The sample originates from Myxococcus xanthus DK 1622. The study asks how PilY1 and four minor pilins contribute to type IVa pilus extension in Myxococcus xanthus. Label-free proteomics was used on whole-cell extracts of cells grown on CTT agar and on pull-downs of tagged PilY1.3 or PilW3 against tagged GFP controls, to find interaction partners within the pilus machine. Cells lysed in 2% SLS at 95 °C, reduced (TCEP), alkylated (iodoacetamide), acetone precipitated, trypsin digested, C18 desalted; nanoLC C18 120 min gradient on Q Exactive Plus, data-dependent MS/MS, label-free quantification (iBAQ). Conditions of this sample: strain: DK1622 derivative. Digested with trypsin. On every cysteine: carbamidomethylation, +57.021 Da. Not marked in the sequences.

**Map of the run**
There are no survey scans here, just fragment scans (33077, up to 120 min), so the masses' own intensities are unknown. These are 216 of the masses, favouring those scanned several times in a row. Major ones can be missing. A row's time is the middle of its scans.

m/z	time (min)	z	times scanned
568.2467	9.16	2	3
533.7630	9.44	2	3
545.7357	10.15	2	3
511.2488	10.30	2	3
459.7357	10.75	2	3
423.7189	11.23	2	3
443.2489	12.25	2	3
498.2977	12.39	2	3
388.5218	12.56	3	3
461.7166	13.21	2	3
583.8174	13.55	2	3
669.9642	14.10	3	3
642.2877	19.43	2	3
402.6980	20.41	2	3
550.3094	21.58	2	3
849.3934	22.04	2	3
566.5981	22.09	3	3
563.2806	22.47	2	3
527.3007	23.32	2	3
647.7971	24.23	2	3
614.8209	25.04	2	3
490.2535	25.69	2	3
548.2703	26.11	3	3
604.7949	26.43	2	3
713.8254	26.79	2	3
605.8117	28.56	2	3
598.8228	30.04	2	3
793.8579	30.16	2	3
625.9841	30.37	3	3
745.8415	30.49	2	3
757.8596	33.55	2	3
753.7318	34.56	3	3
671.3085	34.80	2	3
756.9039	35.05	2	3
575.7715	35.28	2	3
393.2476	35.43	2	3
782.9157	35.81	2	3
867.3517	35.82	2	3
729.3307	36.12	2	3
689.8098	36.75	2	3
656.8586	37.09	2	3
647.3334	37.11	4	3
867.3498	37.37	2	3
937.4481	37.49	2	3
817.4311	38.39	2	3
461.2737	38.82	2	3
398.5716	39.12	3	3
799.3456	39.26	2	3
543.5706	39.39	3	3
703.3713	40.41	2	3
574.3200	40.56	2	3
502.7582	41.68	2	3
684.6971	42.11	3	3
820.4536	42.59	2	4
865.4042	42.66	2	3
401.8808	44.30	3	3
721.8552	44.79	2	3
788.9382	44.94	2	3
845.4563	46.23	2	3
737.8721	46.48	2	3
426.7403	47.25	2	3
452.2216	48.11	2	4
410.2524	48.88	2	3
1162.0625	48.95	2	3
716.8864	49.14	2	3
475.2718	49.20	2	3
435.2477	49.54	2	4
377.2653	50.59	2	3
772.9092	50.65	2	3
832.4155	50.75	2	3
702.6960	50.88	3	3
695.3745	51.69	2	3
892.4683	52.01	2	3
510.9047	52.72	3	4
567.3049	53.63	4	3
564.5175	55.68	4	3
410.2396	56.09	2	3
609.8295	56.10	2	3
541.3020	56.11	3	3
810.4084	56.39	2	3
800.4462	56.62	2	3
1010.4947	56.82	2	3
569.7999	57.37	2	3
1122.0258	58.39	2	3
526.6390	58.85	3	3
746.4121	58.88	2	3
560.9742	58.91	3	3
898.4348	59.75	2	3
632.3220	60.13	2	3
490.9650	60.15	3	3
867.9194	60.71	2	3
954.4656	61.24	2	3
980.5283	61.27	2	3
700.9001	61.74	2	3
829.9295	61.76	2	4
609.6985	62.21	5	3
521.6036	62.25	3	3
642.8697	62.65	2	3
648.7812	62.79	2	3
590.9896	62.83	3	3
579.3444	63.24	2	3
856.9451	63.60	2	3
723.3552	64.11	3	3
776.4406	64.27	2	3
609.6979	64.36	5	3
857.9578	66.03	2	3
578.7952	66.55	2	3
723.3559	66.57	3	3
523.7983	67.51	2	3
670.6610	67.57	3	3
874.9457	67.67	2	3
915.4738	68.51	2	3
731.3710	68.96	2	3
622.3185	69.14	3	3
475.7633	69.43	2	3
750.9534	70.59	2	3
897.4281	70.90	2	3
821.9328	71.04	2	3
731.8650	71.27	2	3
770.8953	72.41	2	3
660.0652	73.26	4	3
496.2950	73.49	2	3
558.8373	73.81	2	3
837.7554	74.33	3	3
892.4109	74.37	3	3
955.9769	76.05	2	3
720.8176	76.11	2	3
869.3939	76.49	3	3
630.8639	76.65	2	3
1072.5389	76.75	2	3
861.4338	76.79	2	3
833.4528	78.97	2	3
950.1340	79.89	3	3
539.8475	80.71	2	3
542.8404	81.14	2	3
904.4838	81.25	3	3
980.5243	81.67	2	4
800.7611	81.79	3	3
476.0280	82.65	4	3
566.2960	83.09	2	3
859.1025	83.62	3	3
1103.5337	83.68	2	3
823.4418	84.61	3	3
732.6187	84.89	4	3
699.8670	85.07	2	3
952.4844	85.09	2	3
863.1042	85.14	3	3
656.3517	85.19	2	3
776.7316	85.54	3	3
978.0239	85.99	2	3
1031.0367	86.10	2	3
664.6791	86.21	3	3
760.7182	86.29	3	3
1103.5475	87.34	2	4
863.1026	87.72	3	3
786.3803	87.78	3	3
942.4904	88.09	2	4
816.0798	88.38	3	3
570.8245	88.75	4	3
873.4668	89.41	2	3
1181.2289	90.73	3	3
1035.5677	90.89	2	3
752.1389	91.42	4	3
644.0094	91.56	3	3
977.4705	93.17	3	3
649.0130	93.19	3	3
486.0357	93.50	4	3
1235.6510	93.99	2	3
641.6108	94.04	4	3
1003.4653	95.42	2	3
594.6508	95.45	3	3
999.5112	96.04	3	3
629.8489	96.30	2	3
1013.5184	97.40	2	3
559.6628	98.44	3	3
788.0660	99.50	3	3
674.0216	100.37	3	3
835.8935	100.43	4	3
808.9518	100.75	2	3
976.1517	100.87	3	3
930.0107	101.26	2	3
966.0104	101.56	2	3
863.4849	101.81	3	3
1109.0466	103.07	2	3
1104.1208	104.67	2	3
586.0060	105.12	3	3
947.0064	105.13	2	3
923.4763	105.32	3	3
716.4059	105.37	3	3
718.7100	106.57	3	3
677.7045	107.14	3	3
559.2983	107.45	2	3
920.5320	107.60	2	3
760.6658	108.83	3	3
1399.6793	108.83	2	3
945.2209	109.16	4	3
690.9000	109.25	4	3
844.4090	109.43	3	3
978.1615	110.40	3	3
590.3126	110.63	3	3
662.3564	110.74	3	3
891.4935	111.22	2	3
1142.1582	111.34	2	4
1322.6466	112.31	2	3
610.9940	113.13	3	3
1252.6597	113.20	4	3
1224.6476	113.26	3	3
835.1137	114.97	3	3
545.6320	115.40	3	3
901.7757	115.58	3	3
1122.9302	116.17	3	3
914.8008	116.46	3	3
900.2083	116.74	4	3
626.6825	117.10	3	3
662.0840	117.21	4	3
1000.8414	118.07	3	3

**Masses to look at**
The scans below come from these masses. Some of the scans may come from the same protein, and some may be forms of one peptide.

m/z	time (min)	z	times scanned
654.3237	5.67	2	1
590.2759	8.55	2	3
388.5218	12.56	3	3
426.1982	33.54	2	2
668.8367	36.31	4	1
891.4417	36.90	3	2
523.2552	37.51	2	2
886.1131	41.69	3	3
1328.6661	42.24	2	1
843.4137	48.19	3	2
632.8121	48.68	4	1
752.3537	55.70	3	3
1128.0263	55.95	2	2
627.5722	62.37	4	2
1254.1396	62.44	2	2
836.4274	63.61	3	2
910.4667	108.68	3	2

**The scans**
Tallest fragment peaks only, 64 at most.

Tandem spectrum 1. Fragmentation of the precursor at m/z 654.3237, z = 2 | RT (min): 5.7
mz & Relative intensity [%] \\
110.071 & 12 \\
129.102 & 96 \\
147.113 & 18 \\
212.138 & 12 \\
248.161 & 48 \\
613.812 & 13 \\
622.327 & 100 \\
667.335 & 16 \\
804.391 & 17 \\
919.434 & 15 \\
Annotation: 147.11 [y1]; 248.16 [y2]; 667.34 [y5]; 804.39 [y6]; 919.43 [y7]; 129.10 [y1-H2O]; 212.14 [b2-CH4SO]; 622.33 [precursor-CH4SO++]; 110.07 [imm H]
Call: KM[+15.9949]LDHYQQTK, probability 99%
Protein: Aldehyde dehydrogenase family protein (MXAN_5040, Q1D2C8)

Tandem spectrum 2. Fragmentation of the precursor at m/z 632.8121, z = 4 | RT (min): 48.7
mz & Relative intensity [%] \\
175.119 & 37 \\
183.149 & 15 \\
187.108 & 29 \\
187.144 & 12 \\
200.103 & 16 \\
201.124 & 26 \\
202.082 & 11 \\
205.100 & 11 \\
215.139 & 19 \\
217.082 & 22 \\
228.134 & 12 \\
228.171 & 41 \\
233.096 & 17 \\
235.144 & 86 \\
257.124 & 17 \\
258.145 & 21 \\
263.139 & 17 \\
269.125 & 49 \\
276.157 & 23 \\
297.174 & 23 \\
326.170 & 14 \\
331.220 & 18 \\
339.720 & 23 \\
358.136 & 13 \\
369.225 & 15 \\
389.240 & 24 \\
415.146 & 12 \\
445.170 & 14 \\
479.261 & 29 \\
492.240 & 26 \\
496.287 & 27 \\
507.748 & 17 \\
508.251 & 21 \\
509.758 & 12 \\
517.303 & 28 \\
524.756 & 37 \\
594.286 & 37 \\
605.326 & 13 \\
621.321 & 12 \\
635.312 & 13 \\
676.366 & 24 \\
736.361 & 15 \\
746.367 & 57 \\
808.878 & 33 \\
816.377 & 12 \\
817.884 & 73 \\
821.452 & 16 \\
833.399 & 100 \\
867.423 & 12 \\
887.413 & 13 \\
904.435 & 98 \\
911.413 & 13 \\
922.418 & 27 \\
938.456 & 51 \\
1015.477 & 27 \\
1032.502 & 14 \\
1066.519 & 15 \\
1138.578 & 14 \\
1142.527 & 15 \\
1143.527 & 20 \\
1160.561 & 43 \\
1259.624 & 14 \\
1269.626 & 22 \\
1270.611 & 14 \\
Annotation: 276.16 [y2]; 389.24 [y3]; 517.30 [y4]; 746.37 [y6]; 833.40 [y7]; 904.44 [y8]; 1032.50 [y9]; 1160.56 [y11]; 1259.62 [y12]; 228.17 [b2]; 496.29 [b5]; 297.17 [b6++]; 821.45 [b8]; 1138.58 [b11]; 1269.63 [b12]; 635.31 [b12++]; 258.15 [y2-H2O]; 816.38 [y7-NH3]; 887.41 [y8-NH3]; 1015.48 [y9-NH3]; 507.75 [y9-H2O++]; 1142.53 [y11-H2O]; 1143.53 [y11-NH3]; 479.26 [b5-NH3]; 200.10 [internal AQ]; 202.08 [internal SN]; 205.10 [internal TM-CO]; 217.08 [internal DT]; 228.13 [internal VGA]; 233.10 [internal TM]; 257.12 [internal GAQ]; 269.13 [internal PGN]; 326.17 [internal PLD]; 358.14 [internal NDQ]; 445.17 [internal SNDQ]; 594.29 [internal PGNPLD]; 508.25 [y9-H2O++ isotope]
Call: VKPGNPLDTDTMVGAQASNDQLEK, probability 99%
Protein: Aldehyde dehydrogenase family protein (MXAN_5040, Q1D2C8)

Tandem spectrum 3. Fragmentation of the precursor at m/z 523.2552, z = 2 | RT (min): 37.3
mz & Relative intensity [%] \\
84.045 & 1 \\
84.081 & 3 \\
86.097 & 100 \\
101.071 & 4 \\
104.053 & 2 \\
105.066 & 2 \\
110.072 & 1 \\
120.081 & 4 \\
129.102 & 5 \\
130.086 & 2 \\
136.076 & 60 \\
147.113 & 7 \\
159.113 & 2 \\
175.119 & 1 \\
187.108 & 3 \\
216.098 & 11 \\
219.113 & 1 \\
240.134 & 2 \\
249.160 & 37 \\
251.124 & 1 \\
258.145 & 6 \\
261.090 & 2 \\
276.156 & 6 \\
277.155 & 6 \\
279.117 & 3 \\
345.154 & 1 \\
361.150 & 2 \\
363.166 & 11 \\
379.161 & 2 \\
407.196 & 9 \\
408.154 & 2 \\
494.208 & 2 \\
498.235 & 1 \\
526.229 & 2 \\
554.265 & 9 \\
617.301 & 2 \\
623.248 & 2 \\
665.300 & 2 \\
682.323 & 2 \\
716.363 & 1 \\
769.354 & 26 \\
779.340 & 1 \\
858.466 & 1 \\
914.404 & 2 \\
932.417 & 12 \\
Annotation: 147.11 [y1]; 276.16 [y2]; 407.20 [y3]; 554.27 [y4]; 682.32 [y5]; 769.35 [y6]; 932.42 [y7]; 277.16 [b2]; 129.10 [y1-H2O]; 130.09 [y1-NH3]; 258.15 [y2-H2O]; 665.30 [y5-NH3]; 914.40 [y7-H2O]; 249.16 [a2]; 216.10 [internal SQ]; 251.12 [internal FM-CO]; 261.09 [internal ME]; 279.12 [internal FM]; 345.15 [internal SQF-H2O]; 361.15 [internal YSQ-H2O]; 363.17 [internal SQF]; 379.16 [internal YSQ]; 494.21 [internal SQFM]; 526.23 [internal YSQF]; 84.05 [imm E-H2O]; 84.08 [imm K-NH3]; 86.10 [imm L/I]; 101.07 [imm Q]; 104.05 [imm M]; 120.08 [imm F]; 136.08 [imm Y]
Call: IYSQFMEK, probability 99%
Protein: Aldehyde dehydrogenase family protein (MXAN_5040, Q1D2C8)

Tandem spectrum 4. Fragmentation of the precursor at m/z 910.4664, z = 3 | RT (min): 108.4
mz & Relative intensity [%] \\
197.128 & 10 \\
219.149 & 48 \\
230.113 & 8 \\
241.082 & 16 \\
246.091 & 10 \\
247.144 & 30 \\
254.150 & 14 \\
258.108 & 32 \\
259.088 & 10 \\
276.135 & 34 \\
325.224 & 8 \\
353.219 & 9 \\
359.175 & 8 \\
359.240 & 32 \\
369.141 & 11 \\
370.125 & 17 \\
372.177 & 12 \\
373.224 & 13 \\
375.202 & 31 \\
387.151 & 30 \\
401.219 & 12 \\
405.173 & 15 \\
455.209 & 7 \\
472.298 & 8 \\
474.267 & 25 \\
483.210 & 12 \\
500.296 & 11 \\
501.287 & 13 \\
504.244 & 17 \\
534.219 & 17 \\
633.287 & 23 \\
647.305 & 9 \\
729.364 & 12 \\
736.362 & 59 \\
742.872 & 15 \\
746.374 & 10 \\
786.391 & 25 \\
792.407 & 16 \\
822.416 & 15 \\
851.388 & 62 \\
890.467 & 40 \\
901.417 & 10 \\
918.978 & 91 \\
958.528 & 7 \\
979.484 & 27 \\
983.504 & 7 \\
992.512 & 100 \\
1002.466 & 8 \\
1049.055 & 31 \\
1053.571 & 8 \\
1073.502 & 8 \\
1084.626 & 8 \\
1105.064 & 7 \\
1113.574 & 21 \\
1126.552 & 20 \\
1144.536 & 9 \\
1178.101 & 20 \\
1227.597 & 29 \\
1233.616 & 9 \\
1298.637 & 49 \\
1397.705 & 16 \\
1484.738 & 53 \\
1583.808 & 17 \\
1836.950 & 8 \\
Annotation: 359.24 [y3]; 474.27 [y4]; 736.36 [y6]; 851.39 [y7]; 979.48 [y8]; 1126.55 [y9]; 1227.60 [y10]; 1298.64 [y11]; 1397.71 [y12]; 1484.74 [y13]; 742.87 [y13++]; 1583.81 [y14]; 792.41 [y14++]; 890.47 [y16++]; 1836.95 [y17]; 918.98 [y17++]; 992.51 [y18++]; 1049.06 [y19++]; 1113.57 [y20++]; 1178.10 [y21++]; 247.14 [b2]; 375.20 [b3]; 504.24 [b4]; 633.29 [b5]; 746.37 [b6]; 983.50 [y18-H2O++]; 1105.06 [y20-NH3++]; 1233.62 [y22-NH3++]; 219.15 [a2]; 197.13 [internal PV]; 230.11 [internal QE-CO]; 254.15 [internal GPV]; 258.11 [internal QE]; 276.14 [internal FQ]; 353.22 [internal GPVV]; 369.14 [internal QEE-H2O]; 372.18 [internal EEI]; 387.15 [internal QEE]; 401.22 [internal FGPV]; 534.22 [internal FQEE]
Call: VFQEEIFGPVVSVATFKDFDDAIR, probability 99%
Protein: Aldehyde dehydrogenase family protein (MXAN_5040, Q1D2C8)

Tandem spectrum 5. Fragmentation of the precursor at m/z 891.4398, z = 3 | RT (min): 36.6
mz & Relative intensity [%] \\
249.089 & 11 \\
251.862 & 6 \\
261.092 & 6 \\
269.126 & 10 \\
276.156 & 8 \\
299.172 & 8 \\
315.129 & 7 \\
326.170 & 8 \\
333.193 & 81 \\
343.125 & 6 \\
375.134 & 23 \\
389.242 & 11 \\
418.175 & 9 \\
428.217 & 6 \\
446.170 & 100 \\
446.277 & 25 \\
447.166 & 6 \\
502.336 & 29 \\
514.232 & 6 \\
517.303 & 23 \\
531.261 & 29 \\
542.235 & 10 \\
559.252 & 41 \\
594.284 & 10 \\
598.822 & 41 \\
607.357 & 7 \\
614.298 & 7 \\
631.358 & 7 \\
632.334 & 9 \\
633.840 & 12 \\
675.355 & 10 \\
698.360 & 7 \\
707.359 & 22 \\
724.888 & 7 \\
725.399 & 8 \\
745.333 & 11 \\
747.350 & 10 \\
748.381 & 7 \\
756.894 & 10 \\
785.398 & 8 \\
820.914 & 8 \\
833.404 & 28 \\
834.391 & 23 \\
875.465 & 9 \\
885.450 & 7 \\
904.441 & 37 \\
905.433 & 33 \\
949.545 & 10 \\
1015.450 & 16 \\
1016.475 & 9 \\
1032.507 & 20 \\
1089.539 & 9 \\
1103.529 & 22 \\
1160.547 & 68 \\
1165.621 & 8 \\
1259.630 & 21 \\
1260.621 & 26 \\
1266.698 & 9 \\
Against scan 2, the neutral mass is about 144.08 Da heavier. The peaks in common include that scan's y2, y3, y4, y7, y8, y9, y11 and y12. Moved by the same mass, divided by the ion's charge: that scan's b12++ to 707.36 (b13++ here).
Annotation: 276.16 [y2]; 389.24 [y3]; 517.30 [y4]; 632.33 [y5]; 833.40 [y7]; 904.44 [y8]; 1032.51 [y9]; 1103.53 [y10]; 1160.55 [y11]; 1259.63 [y12]; 949.55 [b9]; 1165.62 [b11]; 633.84 [b12++]; 707.36 [b13++]; 756.89 [b14++]; 785.40 [b15++]; 820.91 [b16++]; 1015.45 [y9-NH3]; 1016.48 [y19-NH3++]; 607.36 [b6-NH3]; 698.36 [b13-H2O++]; 748.38 [b14-NH3++]; 885.45 [precursor-H2O+++]; 269.13 [internal PGN]; 326.17 [internal PLD]
Call: KVKPGNPLDTDTM[+15.9949]VGAQASNDQLEK, probability 90%
Protein: Aldehyde dehydrogenase family protein (MXAN_5040, Q1D2C8)

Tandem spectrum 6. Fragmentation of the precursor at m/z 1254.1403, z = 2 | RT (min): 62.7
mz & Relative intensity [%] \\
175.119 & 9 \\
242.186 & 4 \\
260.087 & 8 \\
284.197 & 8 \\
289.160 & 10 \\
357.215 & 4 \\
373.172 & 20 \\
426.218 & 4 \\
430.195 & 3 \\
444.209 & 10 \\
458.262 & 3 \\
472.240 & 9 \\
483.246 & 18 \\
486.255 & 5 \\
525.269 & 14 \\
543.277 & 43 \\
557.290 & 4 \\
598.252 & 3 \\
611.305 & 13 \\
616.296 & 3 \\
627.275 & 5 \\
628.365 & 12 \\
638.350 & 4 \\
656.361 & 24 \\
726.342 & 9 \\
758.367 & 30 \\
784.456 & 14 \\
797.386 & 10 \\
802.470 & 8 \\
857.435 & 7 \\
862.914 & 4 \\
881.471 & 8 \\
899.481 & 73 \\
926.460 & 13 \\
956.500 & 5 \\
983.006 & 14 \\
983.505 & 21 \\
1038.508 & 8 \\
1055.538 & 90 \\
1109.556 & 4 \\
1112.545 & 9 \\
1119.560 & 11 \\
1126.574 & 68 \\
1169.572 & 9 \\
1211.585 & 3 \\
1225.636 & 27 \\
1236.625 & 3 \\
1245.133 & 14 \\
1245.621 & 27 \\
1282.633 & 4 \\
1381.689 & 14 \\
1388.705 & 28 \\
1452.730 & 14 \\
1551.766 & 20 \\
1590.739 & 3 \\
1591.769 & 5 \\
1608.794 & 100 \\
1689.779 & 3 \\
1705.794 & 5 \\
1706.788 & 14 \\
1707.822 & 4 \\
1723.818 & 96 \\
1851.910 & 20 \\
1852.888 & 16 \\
Annotation: 175.12 [y1]; 289.16 [y2]; 426.22 [y3]; 483.25 [y4]; 611.31 [y5]; 758.37 [y6]; 857.44 [y7]; 1055.54 [y9]; 1126.57 [y10]; 1225.64 [y11]; 1388.71 [y12]; 1551.77 [y13]; 1608.79 [y14]; 1723.82 [y15]; 1851.91 [y16]; 926.46 [y16++]; 983.01 [y17++]; 1112.55 [y20++]; 284.20 [b3]; 543.28 [b6]; 656.36 [b7]; 784.46 [b8]; 899.48 [b9]; 956.50 [b10]; 1119.56 [b11]; 1282.63 [b12]; 1381.69 [b13]; 1452.73 [b14]; 1038.51 [y9-NH3]; 1109.56 [y10-NH3]; 1591.77 [y14-NH3]; 1705.79 [y15-H2O]; 1706.79 [y15-NH3]; 525.27 [b6-H2O]; 638.35 [b7-H2O]; 881.47 [b9-H2O]; 628.37 [a7]; 1245.13 [precursor-H2O++]; 1245.62 [precursor-NH3++]; 242.19 [internal LK]; 260.09 [internal SGD]; 357.22 [internal DLK]; 373.17 [internal LSGD]; 472.24 [internal DLKD]; 983.51 [y17++ isotope]
Call: VALSGDLKDGYYVAPTVFQGHNR, probability 99%
Protein: Aldehyde dehydrogenase family protein (MXAN_5040, Q1D2C8)

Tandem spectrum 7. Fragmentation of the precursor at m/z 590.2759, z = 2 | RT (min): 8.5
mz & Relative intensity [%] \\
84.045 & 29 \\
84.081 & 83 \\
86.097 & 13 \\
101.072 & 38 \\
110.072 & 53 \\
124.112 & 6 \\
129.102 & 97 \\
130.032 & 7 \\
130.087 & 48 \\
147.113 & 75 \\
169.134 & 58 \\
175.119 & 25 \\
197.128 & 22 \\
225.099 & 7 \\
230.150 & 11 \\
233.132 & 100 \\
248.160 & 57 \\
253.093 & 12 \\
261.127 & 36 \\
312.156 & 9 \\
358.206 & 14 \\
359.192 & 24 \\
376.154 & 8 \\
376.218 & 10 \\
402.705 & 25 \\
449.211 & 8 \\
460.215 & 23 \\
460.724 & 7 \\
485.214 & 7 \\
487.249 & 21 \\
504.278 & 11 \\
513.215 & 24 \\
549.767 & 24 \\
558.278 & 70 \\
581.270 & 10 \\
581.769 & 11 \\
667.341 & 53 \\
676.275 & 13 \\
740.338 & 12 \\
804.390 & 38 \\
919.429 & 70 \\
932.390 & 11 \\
Compared with scan 1, this peptide measures about 128.10 Da lighter. Recurring here: scan 1's y1, y2, y5, y6 and y7.
Annotation: 147.11 [y1]; 248.16 [y2]; 376.22 [y3]; 504.28 [y4]; 667.34 [y5]; 804.39 [y6]; 402.71 [y6++]; 919.43 [y7]; 460.22 [y7++]; 261.13 [b2]; 376.15 [b3]; 513.22 [b4]; 676.28 [b5]; 932.39 [b7]; 129.10 [y1-H2O]; 130.09 [y1-NH3]; 230.15 [y2-H2O]; 358.21 [y3-H2O]; 359.19 [y3-NH3]; 487.25 [y4-NH3]; 197.13 [b2-CH4SO]; 312.16 [b3-CH4SO]; 449.21 [b4-CH4SO]; 740.34 [b6-CH4SO]; 233.13 [a2]; 485.21 [a4]; 558.28 [precursor-CH4SO++]; 581.27 [precursor-H2O++]; 581.77 [precursor-NH3++]; 225.10 [internal DH-CO]; 253.09 [internal DH]; 84.05 [imm Q-NH3]; 84.08 [imm K-NH3]; 86.10 [imm L/I]; 101.07 [imm Q]; 110.07 [imm H]
Call: M[+15.9949]LDHYQQTK, probability 99%
Protein: Aldehyde dehydrogenase family protein (MXAN_5040, Q1D2C8)

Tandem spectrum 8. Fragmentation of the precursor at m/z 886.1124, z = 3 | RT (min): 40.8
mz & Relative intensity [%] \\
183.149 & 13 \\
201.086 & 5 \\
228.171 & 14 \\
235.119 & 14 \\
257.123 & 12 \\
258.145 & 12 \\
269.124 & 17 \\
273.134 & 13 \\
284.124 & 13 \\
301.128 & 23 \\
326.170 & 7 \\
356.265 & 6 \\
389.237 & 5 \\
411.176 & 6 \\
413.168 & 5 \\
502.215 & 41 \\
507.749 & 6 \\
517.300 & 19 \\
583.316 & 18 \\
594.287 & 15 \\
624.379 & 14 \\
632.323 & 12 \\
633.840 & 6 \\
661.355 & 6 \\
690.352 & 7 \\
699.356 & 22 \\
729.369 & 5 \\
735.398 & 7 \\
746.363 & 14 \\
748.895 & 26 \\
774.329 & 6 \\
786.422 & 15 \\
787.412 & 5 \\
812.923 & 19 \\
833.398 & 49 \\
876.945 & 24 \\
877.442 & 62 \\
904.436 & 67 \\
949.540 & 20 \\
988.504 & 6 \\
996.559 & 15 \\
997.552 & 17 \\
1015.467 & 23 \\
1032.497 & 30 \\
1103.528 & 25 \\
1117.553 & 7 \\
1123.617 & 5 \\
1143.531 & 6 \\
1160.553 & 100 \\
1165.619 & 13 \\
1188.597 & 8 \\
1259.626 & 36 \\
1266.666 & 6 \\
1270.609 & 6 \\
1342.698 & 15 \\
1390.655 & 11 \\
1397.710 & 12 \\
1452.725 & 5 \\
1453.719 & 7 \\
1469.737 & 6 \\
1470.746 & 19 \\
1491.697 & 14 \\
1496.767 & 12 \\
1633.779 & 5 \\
Against scan 5, this peptide measures about 15.98 Da lighter. The peaks in common include scan 5's y4, y5, y7, y8, y9, y10, y11 and y12. Shifted by that mass, divided by the ion's charge: that scan's b13++ to 699.36, b14++ to 748.90, b16++ to 812.92.
Annotation: 389.24 [y3]; 517.30 [y4]; 632.32 [y5]; 746.36 [y6]; 833.40 [y7]; 904.44 [y8]; 1032.50 [y9]; 1103.53 [y10]; 1160.55 [y11]; 1259.63 [y12]; 1390.66 [y13]; 1491.70 [y14]; 228.17 [b2]; 356.27 [b3]; 624.38 [b6]; 949.54 [b9]; 1165.62 [b11]; 583.32 [b11++]; 1266.67 [b12]; 633.84 [b12++]; 1397.71 [b13]; 699.36 [b13++]; 1496.77 [b14]; 748.90 [b14++]; 812.92 [b16++]; 876.95 [b17++]; 258.15 [y2-H2O]; 1015.47 [y9-NH3]; 507.75 [y9-H2O++]; 1143.53 [y11-NH3]; 690.35 [b13-H2O++]; 257.12 [internal GAQ]; 269.12 [internal PGN]; 326.17 [internal PLD]; 594.29 [internal PGNPLD]
Call: KVKPGNPLDTDTMVGAQASNDQLEK, probability 99%
Protein: Aldehyde dehydrogenase family protein (MXAN_5040, Q1D2C8)

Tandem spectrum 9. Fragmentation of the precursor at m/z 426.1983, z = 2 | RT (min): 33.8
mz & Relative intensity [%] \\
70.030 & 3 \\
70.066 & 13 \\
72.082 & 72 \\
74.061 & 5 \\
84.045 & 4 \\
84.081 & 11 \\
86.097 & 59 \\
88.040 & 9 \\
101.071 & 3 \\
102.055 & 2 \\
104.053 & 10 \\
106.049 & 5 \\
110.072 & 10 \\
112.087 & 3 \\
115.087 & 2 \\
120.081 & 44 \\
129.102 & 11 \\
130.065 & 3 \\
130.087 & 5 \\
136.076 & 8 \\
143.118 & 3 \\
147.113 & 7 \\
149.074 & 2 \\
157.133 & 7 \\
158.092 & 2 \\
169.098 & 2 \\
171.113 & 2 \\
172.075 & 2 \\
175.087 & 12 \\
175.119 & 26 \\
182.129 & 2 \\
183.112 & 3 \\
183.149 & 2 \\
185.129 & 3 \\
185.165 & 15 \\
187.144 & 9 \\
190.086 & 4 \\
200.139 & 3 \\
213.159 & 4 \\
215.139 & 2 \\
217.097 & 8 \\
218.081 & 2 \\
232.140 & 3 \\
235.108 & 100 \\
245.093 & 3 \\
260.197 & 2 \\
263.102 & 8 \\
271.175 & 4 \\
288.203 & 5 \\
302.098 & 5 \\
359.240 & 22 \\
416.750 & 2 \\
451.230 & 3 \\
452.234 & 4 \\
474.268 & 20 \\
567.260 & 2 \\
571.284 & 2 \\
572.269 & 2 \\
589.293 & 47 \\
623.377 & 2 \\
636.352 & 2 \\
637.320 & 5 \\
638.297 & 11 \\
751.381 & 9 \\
Annotation: 175.12 [y1]; 288.20 [y2]; 359.24 [y3]; 474.27 [y4]; 589.29 [y5]; 263.10 [b2]; 158.09 [y1-NH3]; 271.18 [y2-NH3]; 571.28 [y5-H2O]; 572.27 [y5-NH3]; 245.09 [b2-H2O]; 88.04 [a1]; 235.11 [a2]; 157.13 [internal AI-CO]; 185.13 [internal AI]; 302.10 [internal DDA]; 86.10 [imm L/I]; 112.09 [imm R-NH3]; 120.08 [imm F]
Call: DFDDAIR, probability 99%
Protein: Aldehyde dehydrogenase family protein (MXAN_5040, Q1D2C8)

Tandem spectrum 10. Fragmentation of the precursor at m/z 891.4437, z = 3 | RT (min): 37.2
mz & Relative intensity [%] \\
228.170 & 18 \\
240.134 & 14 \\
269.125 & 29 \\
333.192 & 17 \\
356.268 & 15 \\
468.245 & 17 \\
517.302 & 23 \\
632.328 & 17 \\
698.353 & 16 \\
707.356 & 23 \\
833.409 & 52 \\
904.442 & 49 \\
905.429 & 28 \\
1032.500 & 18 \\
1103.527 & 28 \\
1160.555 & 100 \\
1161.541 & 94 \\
The same precursor as scan 5. The peaks in common include that scan's b13++, y4, y5, y7, y8, y9, y10 and y11.
Annotation: 517.30 [y4]; 632.33 [y5]; 833.41 [y7]; 904.44 [y8]; 1032.50 [y9]; 1103.53 [y10]; 1160.56 [y11]; 228.17 [b2]; 356.27 [b3]; 707.36 [b13++]; 698.35 [b13-H2O++]; 269.13 [internal PGN]
Call: KVKPGNPLDTDTM[+15.9949]VGAQASNDQLEK, probability 90%
Protein: Aldehyde dehydrogenase family protein (MXAN_5040, Q1D2C8)

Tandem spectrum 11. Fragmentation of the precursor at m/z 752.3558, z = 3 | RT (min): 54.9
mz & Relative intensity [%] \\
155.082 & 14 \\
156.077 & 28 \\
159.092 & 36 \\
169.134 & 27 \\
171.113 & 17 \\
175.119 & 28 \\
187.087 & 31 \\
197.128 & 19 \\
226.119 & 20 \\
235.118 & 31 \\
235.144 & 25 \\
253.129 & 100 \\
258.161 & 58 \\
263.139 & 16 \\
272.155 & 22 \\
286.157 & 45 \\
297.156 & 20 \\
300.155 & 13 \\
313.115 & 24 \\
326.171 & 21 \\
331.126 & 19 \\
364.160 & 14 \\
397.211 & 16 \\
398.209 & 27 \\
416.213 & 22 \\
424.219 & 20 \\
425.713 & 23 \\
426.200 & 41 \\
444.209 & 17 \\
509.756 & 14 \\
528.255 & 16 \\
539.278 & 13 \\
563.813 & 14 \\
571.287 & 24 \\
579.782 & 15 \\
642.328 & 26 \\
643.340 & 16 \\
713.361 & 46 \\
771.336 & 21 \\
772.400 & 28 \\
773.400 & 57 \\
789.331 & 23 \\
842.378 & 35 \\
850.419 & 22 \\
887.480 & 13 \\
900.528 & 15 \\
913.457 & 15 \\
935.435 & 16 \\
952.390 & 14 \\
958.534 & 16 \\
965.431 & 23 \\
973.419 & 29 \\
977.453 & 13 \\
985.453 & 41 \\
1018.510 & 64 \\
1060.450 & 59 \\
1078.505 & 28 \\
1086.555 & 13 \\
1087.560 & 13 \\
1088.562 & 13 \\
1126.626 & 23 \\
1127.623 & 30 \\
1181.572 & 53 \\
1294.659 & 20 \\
Annotation: 424.22 [y4]; 571.29 [y5]; 642.33 [y6]; 713.36 [y7]; 850.42 [y8]; 425.71 [y8++]; 1018.51 [y10]; 509.76 [y10++]; 1181.57 [y11]; 1294.66 [y12]; 985.45 [y17++]; 286.16 [b2]; 258.16 [a2]; 159.09 [imm W]
Call: VWTNCYHIYPAHAAFGGYK, probability 99%
Protein: Aldehyde dehydrogenase family protein (MXAN_5040, Q1D2C8)

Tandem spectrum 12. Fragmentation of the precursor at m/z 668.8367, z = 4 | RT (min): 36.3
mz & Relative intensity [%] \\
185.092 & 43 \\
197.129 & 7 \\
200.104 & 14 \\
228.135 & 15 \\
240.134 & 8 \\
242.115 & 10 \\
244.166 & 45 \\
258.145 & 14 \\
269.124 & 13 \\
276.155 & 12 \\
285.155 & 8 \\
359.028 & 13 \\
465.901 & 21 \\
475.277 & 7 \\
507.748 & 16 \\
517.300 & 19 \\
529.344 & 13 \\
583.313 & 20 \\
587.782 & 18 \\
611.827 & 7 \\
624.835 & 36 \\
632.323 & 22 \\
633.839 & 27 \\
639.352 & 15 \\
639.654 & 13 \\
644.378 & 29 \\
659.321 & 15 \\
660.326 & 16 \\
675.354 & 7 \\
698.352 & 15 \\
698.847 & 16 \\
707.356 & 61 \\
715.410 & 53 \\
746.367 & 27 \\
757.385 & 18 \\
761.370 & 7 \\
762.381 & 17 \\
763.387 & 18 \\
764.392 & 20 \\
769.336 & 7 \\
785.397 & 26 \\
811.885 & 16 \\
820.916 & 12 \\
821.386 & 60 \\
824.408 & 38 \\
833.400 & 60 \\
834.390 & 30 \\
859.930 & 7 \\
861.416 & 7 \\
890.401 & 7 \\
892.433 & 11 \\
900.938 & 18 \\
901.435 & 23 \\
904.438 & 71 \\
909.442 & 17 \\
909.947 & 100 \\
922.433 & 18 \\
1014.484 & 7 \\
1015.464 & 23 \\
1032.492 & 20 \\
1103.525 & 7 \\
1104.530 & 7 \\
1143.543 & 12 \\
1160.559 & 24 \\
The same neutral mass as scan 10, in a different charge state. Recurring here: that scan's b13++, y4, y5, y7, y8, y9, y10 and y11.
Annotation: 276.16 [y2]; 517.30 [y4]; 632.32 [y5]; 746.37 [y6]; 833.40 [y7]; 904.44 [y8]; 1032.49 [y9]; 1103.53 [y10]; 1160.56 [y11]; 475.28 [b9++]; 583.31 [b11++]; 633.84 [b12++]; 707.36 [b13++]; 785.40 [b15++]; 820.92 [b16++]; 258.15 [y2-H2O]; 1014.48 [y9-H2O]; 1015.46 [y9-NH3]; 507.75 [y9-H2O++]; 1143.54 [y11-NH3]; 624.84 [b12-H2O++]; 698.35 [b13-H2O++]; 698.85 [b13-NH3++]; 200.10 [internal AQ]; 228.14 [internal VGA]; 269.12 [internal PGN]; 1104.53 [y10 isotope]
Call: KVKPGNPLDTDTM[+15.9949]VGAQASNDQLEK, probability 99%
Protein: Aldehyde dehydrogenase family protein (MXAN_5040, Q1D2C8)

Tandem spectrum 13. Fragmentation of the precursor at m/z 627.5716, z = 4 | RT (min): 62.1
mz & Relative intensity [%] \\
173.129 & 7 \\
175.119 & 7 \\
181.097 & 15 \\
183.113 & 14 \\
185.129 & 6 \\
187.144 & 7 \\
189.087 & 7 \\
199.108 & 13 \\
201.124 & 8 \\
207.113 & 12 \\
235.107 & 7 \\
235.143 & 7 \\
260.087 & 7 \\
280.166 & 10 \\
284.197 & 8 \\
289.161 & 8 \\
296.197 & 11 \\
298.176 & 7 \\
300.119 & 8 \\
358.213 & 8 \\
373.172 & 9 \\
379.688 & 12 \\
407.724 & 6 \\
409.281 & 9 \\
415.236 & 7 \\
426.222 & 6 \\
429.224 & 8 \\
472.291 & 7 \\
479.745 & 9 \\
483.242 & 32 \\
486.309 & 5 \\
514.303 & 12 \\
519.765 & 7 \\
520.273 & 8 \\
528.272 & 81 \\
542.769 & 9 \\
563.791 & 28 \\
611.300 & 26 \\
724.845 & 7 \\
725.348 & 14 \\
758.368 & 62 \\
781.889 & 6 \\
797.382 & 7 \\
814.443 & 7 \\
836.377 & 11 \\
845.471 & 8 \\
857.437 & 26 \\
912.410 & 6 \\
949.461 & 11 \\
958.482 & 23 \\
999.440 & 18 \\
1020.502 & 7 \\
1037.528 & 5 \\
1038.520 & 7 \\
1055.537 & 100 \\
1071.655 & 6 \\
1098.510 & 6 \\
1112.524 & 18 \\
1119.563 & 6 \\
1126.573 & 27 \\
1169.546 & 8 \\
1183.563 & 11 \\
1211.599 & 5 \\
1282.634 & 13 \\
Same neutral mass as scan 6, in a different charge state. Recurring here: that scan's y2, y3, y4, y5, y6, y7, y9 and y10.
Annotation: 175.12 [y1]; 289.16 [y2]; 426.22 [y3]; 483.24 [y4]; 611.30 [y5]; 758.37 [y6]; 379.69 [y6++]; 857.44 [y7]; 429.22 [y7++]; 958.48 [y8]; 479.75 [y8++]; 1055.54 [y9]; 528.27 [y9++]; 1126.57 [y10]; 563.79 [y10++]; 284.20 [b3]; 1119.56 [b11]; 1282.63 [b12]; 1037.53 [y9-H2O]; 1038.52 [y9-NH3]; 173.13 [internal LS-CO]; 181.10 [internal PT-H2O]; 183.11 [internal LS-H2O]; 185.13 [internal AL]; 199.11 [internal PT]; 201.12 [internal LS]; 260.09 [internal SGD]; 280.17 [internal PTV-H2O]; 298.18 [internal PTV]; 373.17 [internal LSGD]
Call: VALSGDLKDGYYVAPTVFQGHNR, probability 99%
Protein: Aldehyde dehydrogenase family protein (MXAN_5040, Q1D2C8)

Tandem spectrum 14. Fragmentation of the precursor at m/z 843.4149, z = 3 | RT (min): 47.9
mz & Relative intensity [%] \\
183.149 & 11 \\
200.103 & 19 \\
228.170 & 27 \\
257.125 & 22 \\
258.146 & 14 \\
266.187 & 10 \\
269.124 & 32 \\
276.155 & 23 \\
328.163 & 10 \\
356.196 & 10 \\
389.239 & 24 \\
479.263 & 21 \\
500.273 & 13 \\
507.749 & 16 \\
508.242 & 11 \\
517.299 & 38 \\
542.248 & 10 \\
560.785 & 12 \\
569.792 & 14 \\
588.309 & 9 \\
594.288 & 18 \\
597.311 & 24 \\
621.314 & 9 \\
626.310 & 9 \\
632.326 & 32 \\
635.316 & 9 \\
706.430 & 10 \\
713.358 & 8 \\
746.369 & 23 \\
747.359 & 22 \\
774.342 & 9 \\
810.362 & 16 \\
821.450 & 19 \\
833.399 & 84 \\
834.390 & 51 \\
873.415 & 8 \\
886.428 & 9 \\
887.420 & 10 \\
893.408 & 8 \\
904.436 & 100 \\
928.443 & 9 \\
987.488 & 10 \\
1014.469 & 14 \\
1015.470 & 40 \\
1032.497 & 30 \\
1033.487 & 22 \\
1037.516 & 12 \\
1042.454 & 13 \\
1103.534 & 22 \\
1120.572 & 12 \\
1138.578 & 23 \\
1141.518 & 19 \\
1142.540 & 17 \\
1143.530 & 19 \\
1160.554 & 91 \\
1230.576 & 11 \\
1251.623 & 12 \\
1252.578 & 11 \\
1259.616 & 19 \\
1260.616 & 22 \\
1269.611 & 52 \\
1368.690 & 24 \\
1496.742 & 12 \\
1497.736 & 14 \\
The same neutral mass as scan 2, at another charge. Shared peaks include that scan's y3, y4, y6, y7, y8, y9, y11 and y12.
Annotation: 276.16 [y2]; 389.24 [y3]; 517.30 [y4]; 632.33 [y5]; 746.37 [y6]; 833.40 [y7]; 904.44 [y8]; 1032.50 [y9]; 1103.53 [y10]; 1160.55 [y11]; 1259.62 [y12]; 228.17 [b2]; 706.43 [b7]; 821.45 [b8]; 1037.52 [b10]; 1138.58 [b11]; 569.79 [b11++]; 1269.61 [b12]; 635.32 [b12++]; 1368.69 [b13]; 713.36 [b14++]; 1496.74 [b15]; 258.15 [y2-H2O]; 500.27 [y4-NH3]; 886.43 [y8-H2O]; 887.42 [y8-NH3]; 1015.47 [y9-NH3]; 507.75 [y9-H2O++]; 508.24 [y9-NH3++]; 1142.54 [y11-H2O]; 1143.53 [y11-NH3]; 621.31 [y12-H2O++]; 479.26 [b5-NH3]; 1120.57 [b11-H2O]; 560.79 [b11-H2O++]; 1252.58 [b12-NH3]; 626.31 [b12-H2O++]; 200.10 [internal AQ]; 257.13 [internal GAQ]; 269.12 [internal PGN]; 328.16 [internal GAQA]; 356.20 [internal VGAQ]; 542.25 [internal PLDTD]; 594.29 [internal PGNPLD]; 1260.62 [y12 isotope]; 1497.74 [b15 isotope]
Call: VKPGNPLDTDTMVGAQASNDQLEK, probability 99%
Protein: Aldehyde dehydrogenase family protein (MXAN_5040, Q1D2C8)

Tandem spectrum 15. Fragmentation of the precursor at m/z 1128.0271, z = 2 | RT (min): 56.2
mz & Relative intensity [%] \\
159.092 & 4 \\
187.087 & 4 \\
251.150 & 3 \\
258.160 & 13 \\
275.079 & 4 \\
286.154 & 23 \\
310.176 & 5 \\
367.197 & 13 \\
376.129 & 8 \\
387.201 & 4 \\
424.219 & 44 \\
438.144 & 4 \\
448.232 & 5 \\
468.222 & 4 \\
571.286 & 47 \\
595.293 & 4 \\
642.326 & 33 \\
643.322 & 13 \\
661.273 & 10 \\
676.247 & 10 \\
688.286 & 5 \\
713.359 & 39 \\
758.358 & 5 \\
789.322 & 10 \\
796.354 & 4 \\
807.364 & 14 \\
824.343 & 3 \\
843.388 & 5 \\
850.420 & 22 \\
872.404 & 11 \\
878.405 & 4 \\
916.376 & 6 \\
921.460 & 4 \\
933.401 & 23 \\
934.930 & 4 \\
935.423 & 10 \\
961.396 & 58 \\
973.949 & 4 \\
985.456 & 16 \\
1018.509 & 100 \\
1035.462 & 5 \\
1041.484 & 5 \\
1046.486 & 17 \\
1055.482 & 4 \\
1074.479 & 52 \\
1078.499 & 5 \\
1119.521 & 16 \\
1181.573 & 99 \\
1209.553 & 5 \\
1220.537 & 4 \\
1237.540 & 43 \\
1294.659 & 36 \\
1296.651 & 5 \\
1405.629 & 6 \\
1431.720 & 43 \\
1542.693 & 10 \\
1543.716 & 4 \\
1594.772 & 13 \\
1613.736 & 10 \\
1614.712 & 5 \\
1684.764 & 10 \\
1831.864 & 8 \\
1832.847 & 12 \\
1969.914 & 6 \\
Same neutral mass as scan 11, in a different charge state. The peaks in common include scan 11's y5, y6, y7, y8, y10, y11, y12 and y17++.
Annotation: 310.18 [y2]; 367.20 [y3]; 424.22 [y4]; 571.29 [y5]; 642.33 [y6]; 713.36 [y7]; 850.42 [y8]; 921.46 [y9]; 1018.51 [y10]; 1181.57 [y11]; 1294.66 [y12]; 1431.72 [y13]; 1594.77 [y14]; 934.93 [y16++]; 1969.91 [y17]; 985.46 [y17++]; 1078.50 [y18++]; 286.15 [b2]; 387.20 [b3]; 661.27 [b5]; 824.34 [b6]; 961.40 [b7]; 1074.48 [b8]; 1237.54 [b9]; 1405.63 [b11]; 1542.69 [b12]; 1613.74 [b13]; 807.36 [b13++]; 1684.76 [b14]; 258.16 [a2]; 933.40 [a7]; 1046.49 [a8]; 1209.55 [a9]; 1119.52 [precursor-NH3++]; 251.15 [internal HI]; 275.08 [internal NC]; 376.13 [internal TNC]; 438.14 [internal NCY]; 448.23 [internal PAHAA]; 159.09 [imm W]
Call: VWTNCYHIYPAHAAFGGYK, probability 99%
Protein: Aldehyde dehydrogenase family protein (MXAN_5040, Q1D2C8)

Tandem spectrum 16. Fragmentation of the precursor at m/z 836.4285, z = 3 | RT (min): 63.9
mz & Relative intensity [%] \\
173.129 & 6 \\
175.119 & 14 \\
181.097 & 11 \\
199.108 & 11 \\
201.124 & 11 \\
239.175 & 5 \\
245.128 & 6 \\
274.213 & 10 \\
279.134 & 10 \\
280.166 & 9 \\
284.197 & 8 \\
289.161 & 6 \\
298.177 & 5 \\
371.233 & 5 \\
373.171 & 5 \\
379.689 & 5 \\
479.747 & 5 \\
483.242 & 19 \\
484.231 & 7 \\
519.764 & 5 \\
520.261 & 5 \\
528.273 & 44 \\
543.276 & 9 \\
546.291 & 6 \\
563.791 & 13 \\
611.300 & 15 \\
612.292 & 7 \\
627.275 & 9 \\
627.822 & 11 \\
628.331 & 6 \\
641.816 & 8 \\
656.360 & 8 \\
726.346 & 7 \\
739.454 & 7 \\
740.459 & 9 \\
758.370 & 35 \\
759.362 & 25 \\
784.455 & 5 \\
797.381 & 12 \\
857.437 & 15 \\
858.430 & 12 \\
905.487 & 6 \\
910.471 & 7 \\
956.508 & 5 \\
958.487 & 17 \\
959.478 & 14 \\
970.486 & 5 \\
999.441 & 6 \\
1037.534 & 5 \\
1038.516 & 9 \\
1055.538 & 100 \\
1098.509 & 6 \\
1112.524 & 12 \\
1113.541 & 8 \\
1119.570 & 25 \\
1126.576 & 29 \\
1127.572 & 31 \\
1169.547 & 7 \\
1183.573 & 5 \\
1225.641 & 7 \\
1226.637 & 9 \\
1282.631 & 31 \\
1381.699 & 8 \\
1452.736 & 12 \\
The same neutral mass as scan 6, in a different charge state. Shared peaks include scan 6's y2, y4, y5, y6, y7, y9, y10 and y11.
Annotation: 175.12 [y1]; 289.16 [y2]; 483.24 [y4]; 611.30 [y5]; 758.37 [y6]; 379.69 [y6++]; 857.44 [y7]; 958.49 [y8]; 479.75 [y8++]; 1055.54 [y9]; 528.27 [y9++]; 1126.58 [y10]; 563.79 [y10++]; 1225.64 [y11]; 284.20 [b3]; 371.23 [b4]; 543.28 [b6]; 656.36 [b7]; 784.46 [b8]; 956.51 [b10]; 1119.57 [b11]; 1282.63 [b12]; 641.82 [b12++]; 1381.70 [b13]; 1452.74 [b14]; 1037.53 [y9-H2O]; 1038.52 [y9-NH3]; 519.76 [y9-NH3++]; 173.13 [internal LS-CO]; 181.10 [internal PT-H2O]; 199.11 [internal PT]; 201.12 [internal LS]; 280.17 [internal PTV-H2O]; 298.18 [internal PTV]; 373.17 [internal LSGD]; 520.26 [y9-NH3++ isotope]; 1127.57 [y10 isotope]; 1226.64 [y11 isotope]
Call: VALSGDLKDGYYVAPTVFQGHNR, probability 99%
Protein: Aldehyde dehydrogenase family protein (MXAN_5040, Q1D2C8)

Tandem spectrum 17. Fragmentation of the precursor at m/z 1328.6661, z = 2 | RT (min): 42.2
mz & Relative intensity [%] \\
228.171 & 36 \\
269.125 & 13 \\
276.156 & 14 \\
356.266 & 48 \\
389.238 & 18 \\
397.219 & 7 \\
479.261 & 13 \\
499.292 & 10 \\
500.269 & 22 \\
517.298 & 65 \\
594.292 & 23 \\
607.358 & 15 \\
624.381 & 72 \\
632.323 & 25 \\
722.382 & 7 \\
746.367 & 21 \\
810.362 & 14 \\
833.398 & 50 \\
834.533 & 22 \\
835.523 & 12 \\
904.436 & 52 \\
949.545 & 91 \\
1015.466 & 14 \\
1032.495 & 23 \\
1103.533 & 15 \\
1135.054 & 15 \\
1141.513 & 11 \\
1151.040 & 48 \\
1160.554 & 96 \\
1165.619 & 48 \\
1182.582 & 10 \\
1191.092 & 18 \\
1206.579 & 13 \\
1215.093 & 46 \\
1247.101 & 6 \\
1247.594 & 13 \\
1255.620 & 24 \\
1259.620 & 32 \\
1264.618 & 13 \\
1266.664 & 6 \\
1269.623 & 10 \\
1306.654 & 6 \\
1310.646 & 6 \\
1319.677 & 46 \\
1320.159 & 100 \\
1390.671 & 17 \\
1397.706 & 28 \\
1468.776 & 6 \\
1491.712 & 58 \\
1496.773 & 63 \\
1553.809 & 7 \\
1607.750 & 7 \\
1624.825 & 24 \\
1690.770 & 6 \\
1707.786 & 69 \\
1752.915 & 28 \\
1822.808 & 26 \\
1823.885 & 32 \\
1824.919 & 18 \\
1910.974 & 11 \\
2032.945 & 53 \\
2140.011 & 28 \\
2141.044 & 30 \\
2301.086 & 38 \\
Same neutral mass as scan 8, at another charge. The peaks in common include that scan's y7, y8, y9, y10, y11, y12, y13 and y14.
Annotation: 276.16 [y2]; 389.24 [y3]; 517.30 [y4]; 632.32 [y5]; 746.37 [y6]; 833.40 [y7]; 904.44 [y8]; 1032.50 [y9]; 1103.53 [y10]; 1160.55 [y11]; 1259.62 [y12]; 1390.67 [y13]; 1491.71 [y14]; 1707.79 [y16]; 1822.81 [y17]; 2032.95 [y19]; 2301.09 [y22]; 1151.04 [y22++]; 1215.09 [y23++]; 1264.62 [y24++]; 228.17 [b2]; 356.27 [b3]; 624.38 [b6]; 949.55 [b9]; 1165.62 [b11]; 1266.66 [b12]; 1397.71 [b13]; 1496.77 [b14]; 1553.81 [b15]; 1624.83 [b16]; 1752.92 [b17]; 1910.97 [b19]; 2140.01 [b21]; 1191.09 [b23++]; 1255.62 [b24++]; 499.29 [y4-H2O]; 500.27 [y4-NH3]; 1015.47 [y9-NH3]; 1690.77 [y16-NH3]; 1206.58 [y23-NH3++]; 607.36 [b6-NH3]; 1182.58 [b23-NH3++]; 1247.10 [b24-NH3++]; 1468.78 [a14]; 1319.68 [precursor-H2O++]; 1320.16 [precursor-NH3++]; 269.13 [internal PGN]; 397.22 [internal KPGN]; 479.26 [internal PGNPL]; 594.29 [internal PGNPLD]; 1247.59 [b24-NH3++ isotope]
Call: KVKPGNPLDTDTMVGAQASNDQLEK, probability 99%
Protein: Aldehyde dehydrogenase family protein (MXAN_5040, Q1D2C8)

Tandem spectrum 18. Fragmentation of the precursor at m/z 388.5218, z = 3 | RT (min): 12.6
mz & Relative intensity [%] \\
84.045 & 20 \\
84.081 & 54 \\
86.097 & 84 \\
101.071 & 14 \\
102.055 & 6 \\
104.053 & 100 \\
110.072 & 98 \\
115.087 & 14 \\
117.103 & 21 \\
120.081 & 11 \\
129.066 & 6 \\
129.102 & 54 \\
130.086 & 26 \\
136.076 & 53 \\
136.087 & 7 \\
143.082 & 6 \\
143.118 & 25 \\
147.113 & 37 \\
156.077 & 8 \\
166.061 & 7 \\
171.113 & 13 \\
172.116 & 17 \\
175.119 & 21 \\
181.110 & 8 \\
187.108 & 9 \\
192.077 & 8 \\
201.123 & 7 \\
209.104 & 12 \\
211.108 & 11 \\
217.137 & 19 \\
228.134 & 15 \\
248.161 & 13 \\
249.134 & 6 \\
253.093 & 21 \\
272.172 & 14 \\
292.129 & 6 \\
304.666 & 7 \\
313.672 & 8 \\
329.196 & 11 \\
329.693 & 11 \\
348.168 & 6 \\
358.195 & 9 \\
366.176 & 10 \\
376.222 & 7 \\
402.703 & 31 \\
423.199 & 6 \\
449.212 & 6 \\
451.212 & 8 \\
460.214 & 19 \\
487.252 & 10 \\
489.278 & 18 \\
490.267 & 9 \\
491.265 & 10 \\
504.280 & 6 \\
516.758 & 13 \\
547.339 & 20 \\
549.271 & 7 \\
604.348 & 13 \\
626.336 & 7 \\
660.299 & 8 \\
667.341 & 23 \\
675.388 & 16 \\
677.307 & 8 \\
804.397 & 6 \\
Against scan 7, this peptide measures about 15.99 Da lighter. Shared peaks include that scan's y1, y2, y3, y4, y5, y6, y6++ and y7++.
Annotation: 147.11 [y1]; 248.16 [y2]; 376.22 [y3]; 504.28 [y4]; 667.34 [y5]; 804.40 [y6]; 402.70 [y6++]; 460.21 [y7++]; 516.76 [y8++]; 129.10 [y1-H2O]; 130.09 [y1-NH3]; 487.25 [y4-NH3]; 451.21 [y7-H2O++]; 217.14 [a2]; 253.09 [internal DH]; 292.13 [internal YQ]; 366.18 [internal LDH]; 84.05 [imm Q-NH3]; 84.08 [imm K-NH3]; 86.10 [imm L/I]; 101.07 [imm Q]; 104.05 [imm M]; 110.07 [imm H]; 136.08 [imm Y]
Call: MLDHYQQTK, probability 99%
Protein: Aldehyde dehydrogenase family protein (MXAN_5040, Q1D2C8)

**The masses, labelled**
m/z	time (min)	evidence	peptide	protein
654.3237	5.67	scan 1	KM[+15.9949]LDHYQQTK	Aldehyde dehydrogenase family protein (Q1D2C8)
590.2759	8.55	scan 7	M[+15.9949]LDHYQQTK	Aldehyde dehydrogenase family protein (Q1D2C8)
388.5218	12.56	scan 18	MLDHYQQTK	Aldehyde dehydrogenase family protein (Q1D2C8)
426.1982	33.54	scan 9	DFDDAIR	Aldehyde dehydrogenase family protein (Q1D2C8)
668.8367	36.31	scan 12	KVKPGNPLDTDTM[+15.9949]VGAQASNDQLEK	Aldehyde dehydrogenase family protein (Q1D2C8)
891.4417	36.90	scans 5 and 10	KVKPGNPLDTDTM[+15.9949]VGAQASNDQLEK	Aldehyde dehydrogenase family protein (Q1D2C8)
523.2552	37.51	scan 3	IYSQFMEK	Aldehyde dehydrogenase family protein (Q1D2C8)
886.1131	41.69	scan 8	KVKPGNPLDTDTMVGAQASNDQLEK	Aldehyde dehydrogenase family protein (Q1D2C8)
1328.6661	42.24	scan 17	KVKPGNPLDTDTMVGAQASNDQLEK	Aldehyde dehydrogenase family protein (Q1D2C8)
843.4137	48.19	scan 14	VKPGNPLDTDTMVGAQASNDQLEK	Aldehyde dehydrogenase family protein (Q1D2C8)
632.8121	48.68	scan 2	VKPGNPLDTDTMVGAQASNDQLEK	Aldehyde dehydrogenase family protein (Q1D2C8)
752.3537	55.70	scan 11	VWTNCYHIYPAHAAFGGYK	Aldehyde dehydrogenase family protein (Q1D2C8)
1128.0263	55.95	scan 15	VWTNCYHIYPAHAAFGGYK	Aldehyde dehydrogenase family protein (Q1D2C8)
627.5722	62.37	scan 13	VALSGDLKDGYYVAPTVFQGHNR	Aldehyde dehydrogenase family protein (Q1D2C8)
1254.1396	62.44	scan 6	VALSGDLKDGYYVAPTVFQGHNR	Aldehyde dehydrogenase family protein (Q1D2C8)
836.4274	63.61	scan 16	VALSGDLKDGYYVAPTVFQGHNR	Aldehyde dehydrogenase family protein (Q1D2C8)
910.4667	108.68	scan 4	VFQEEIFGPVVSVATFKDFDDAIR	Aldehyde dehydrogenase family protein (Q1D2C8)

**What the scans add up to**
- Scans 1, 2, 3, 4, 5, 6, 7, 8, 9, 10, 11, 12, 13, 14, 15, 16, 17 and 18: 9 peptides of Aldehyde dehydrogenase family protein (MXAN_5040, Q1D2C8). These scans cover residues 313-320, 327-351, 373-395, 398-421, 454-472 and 483-492 of its 506 residues.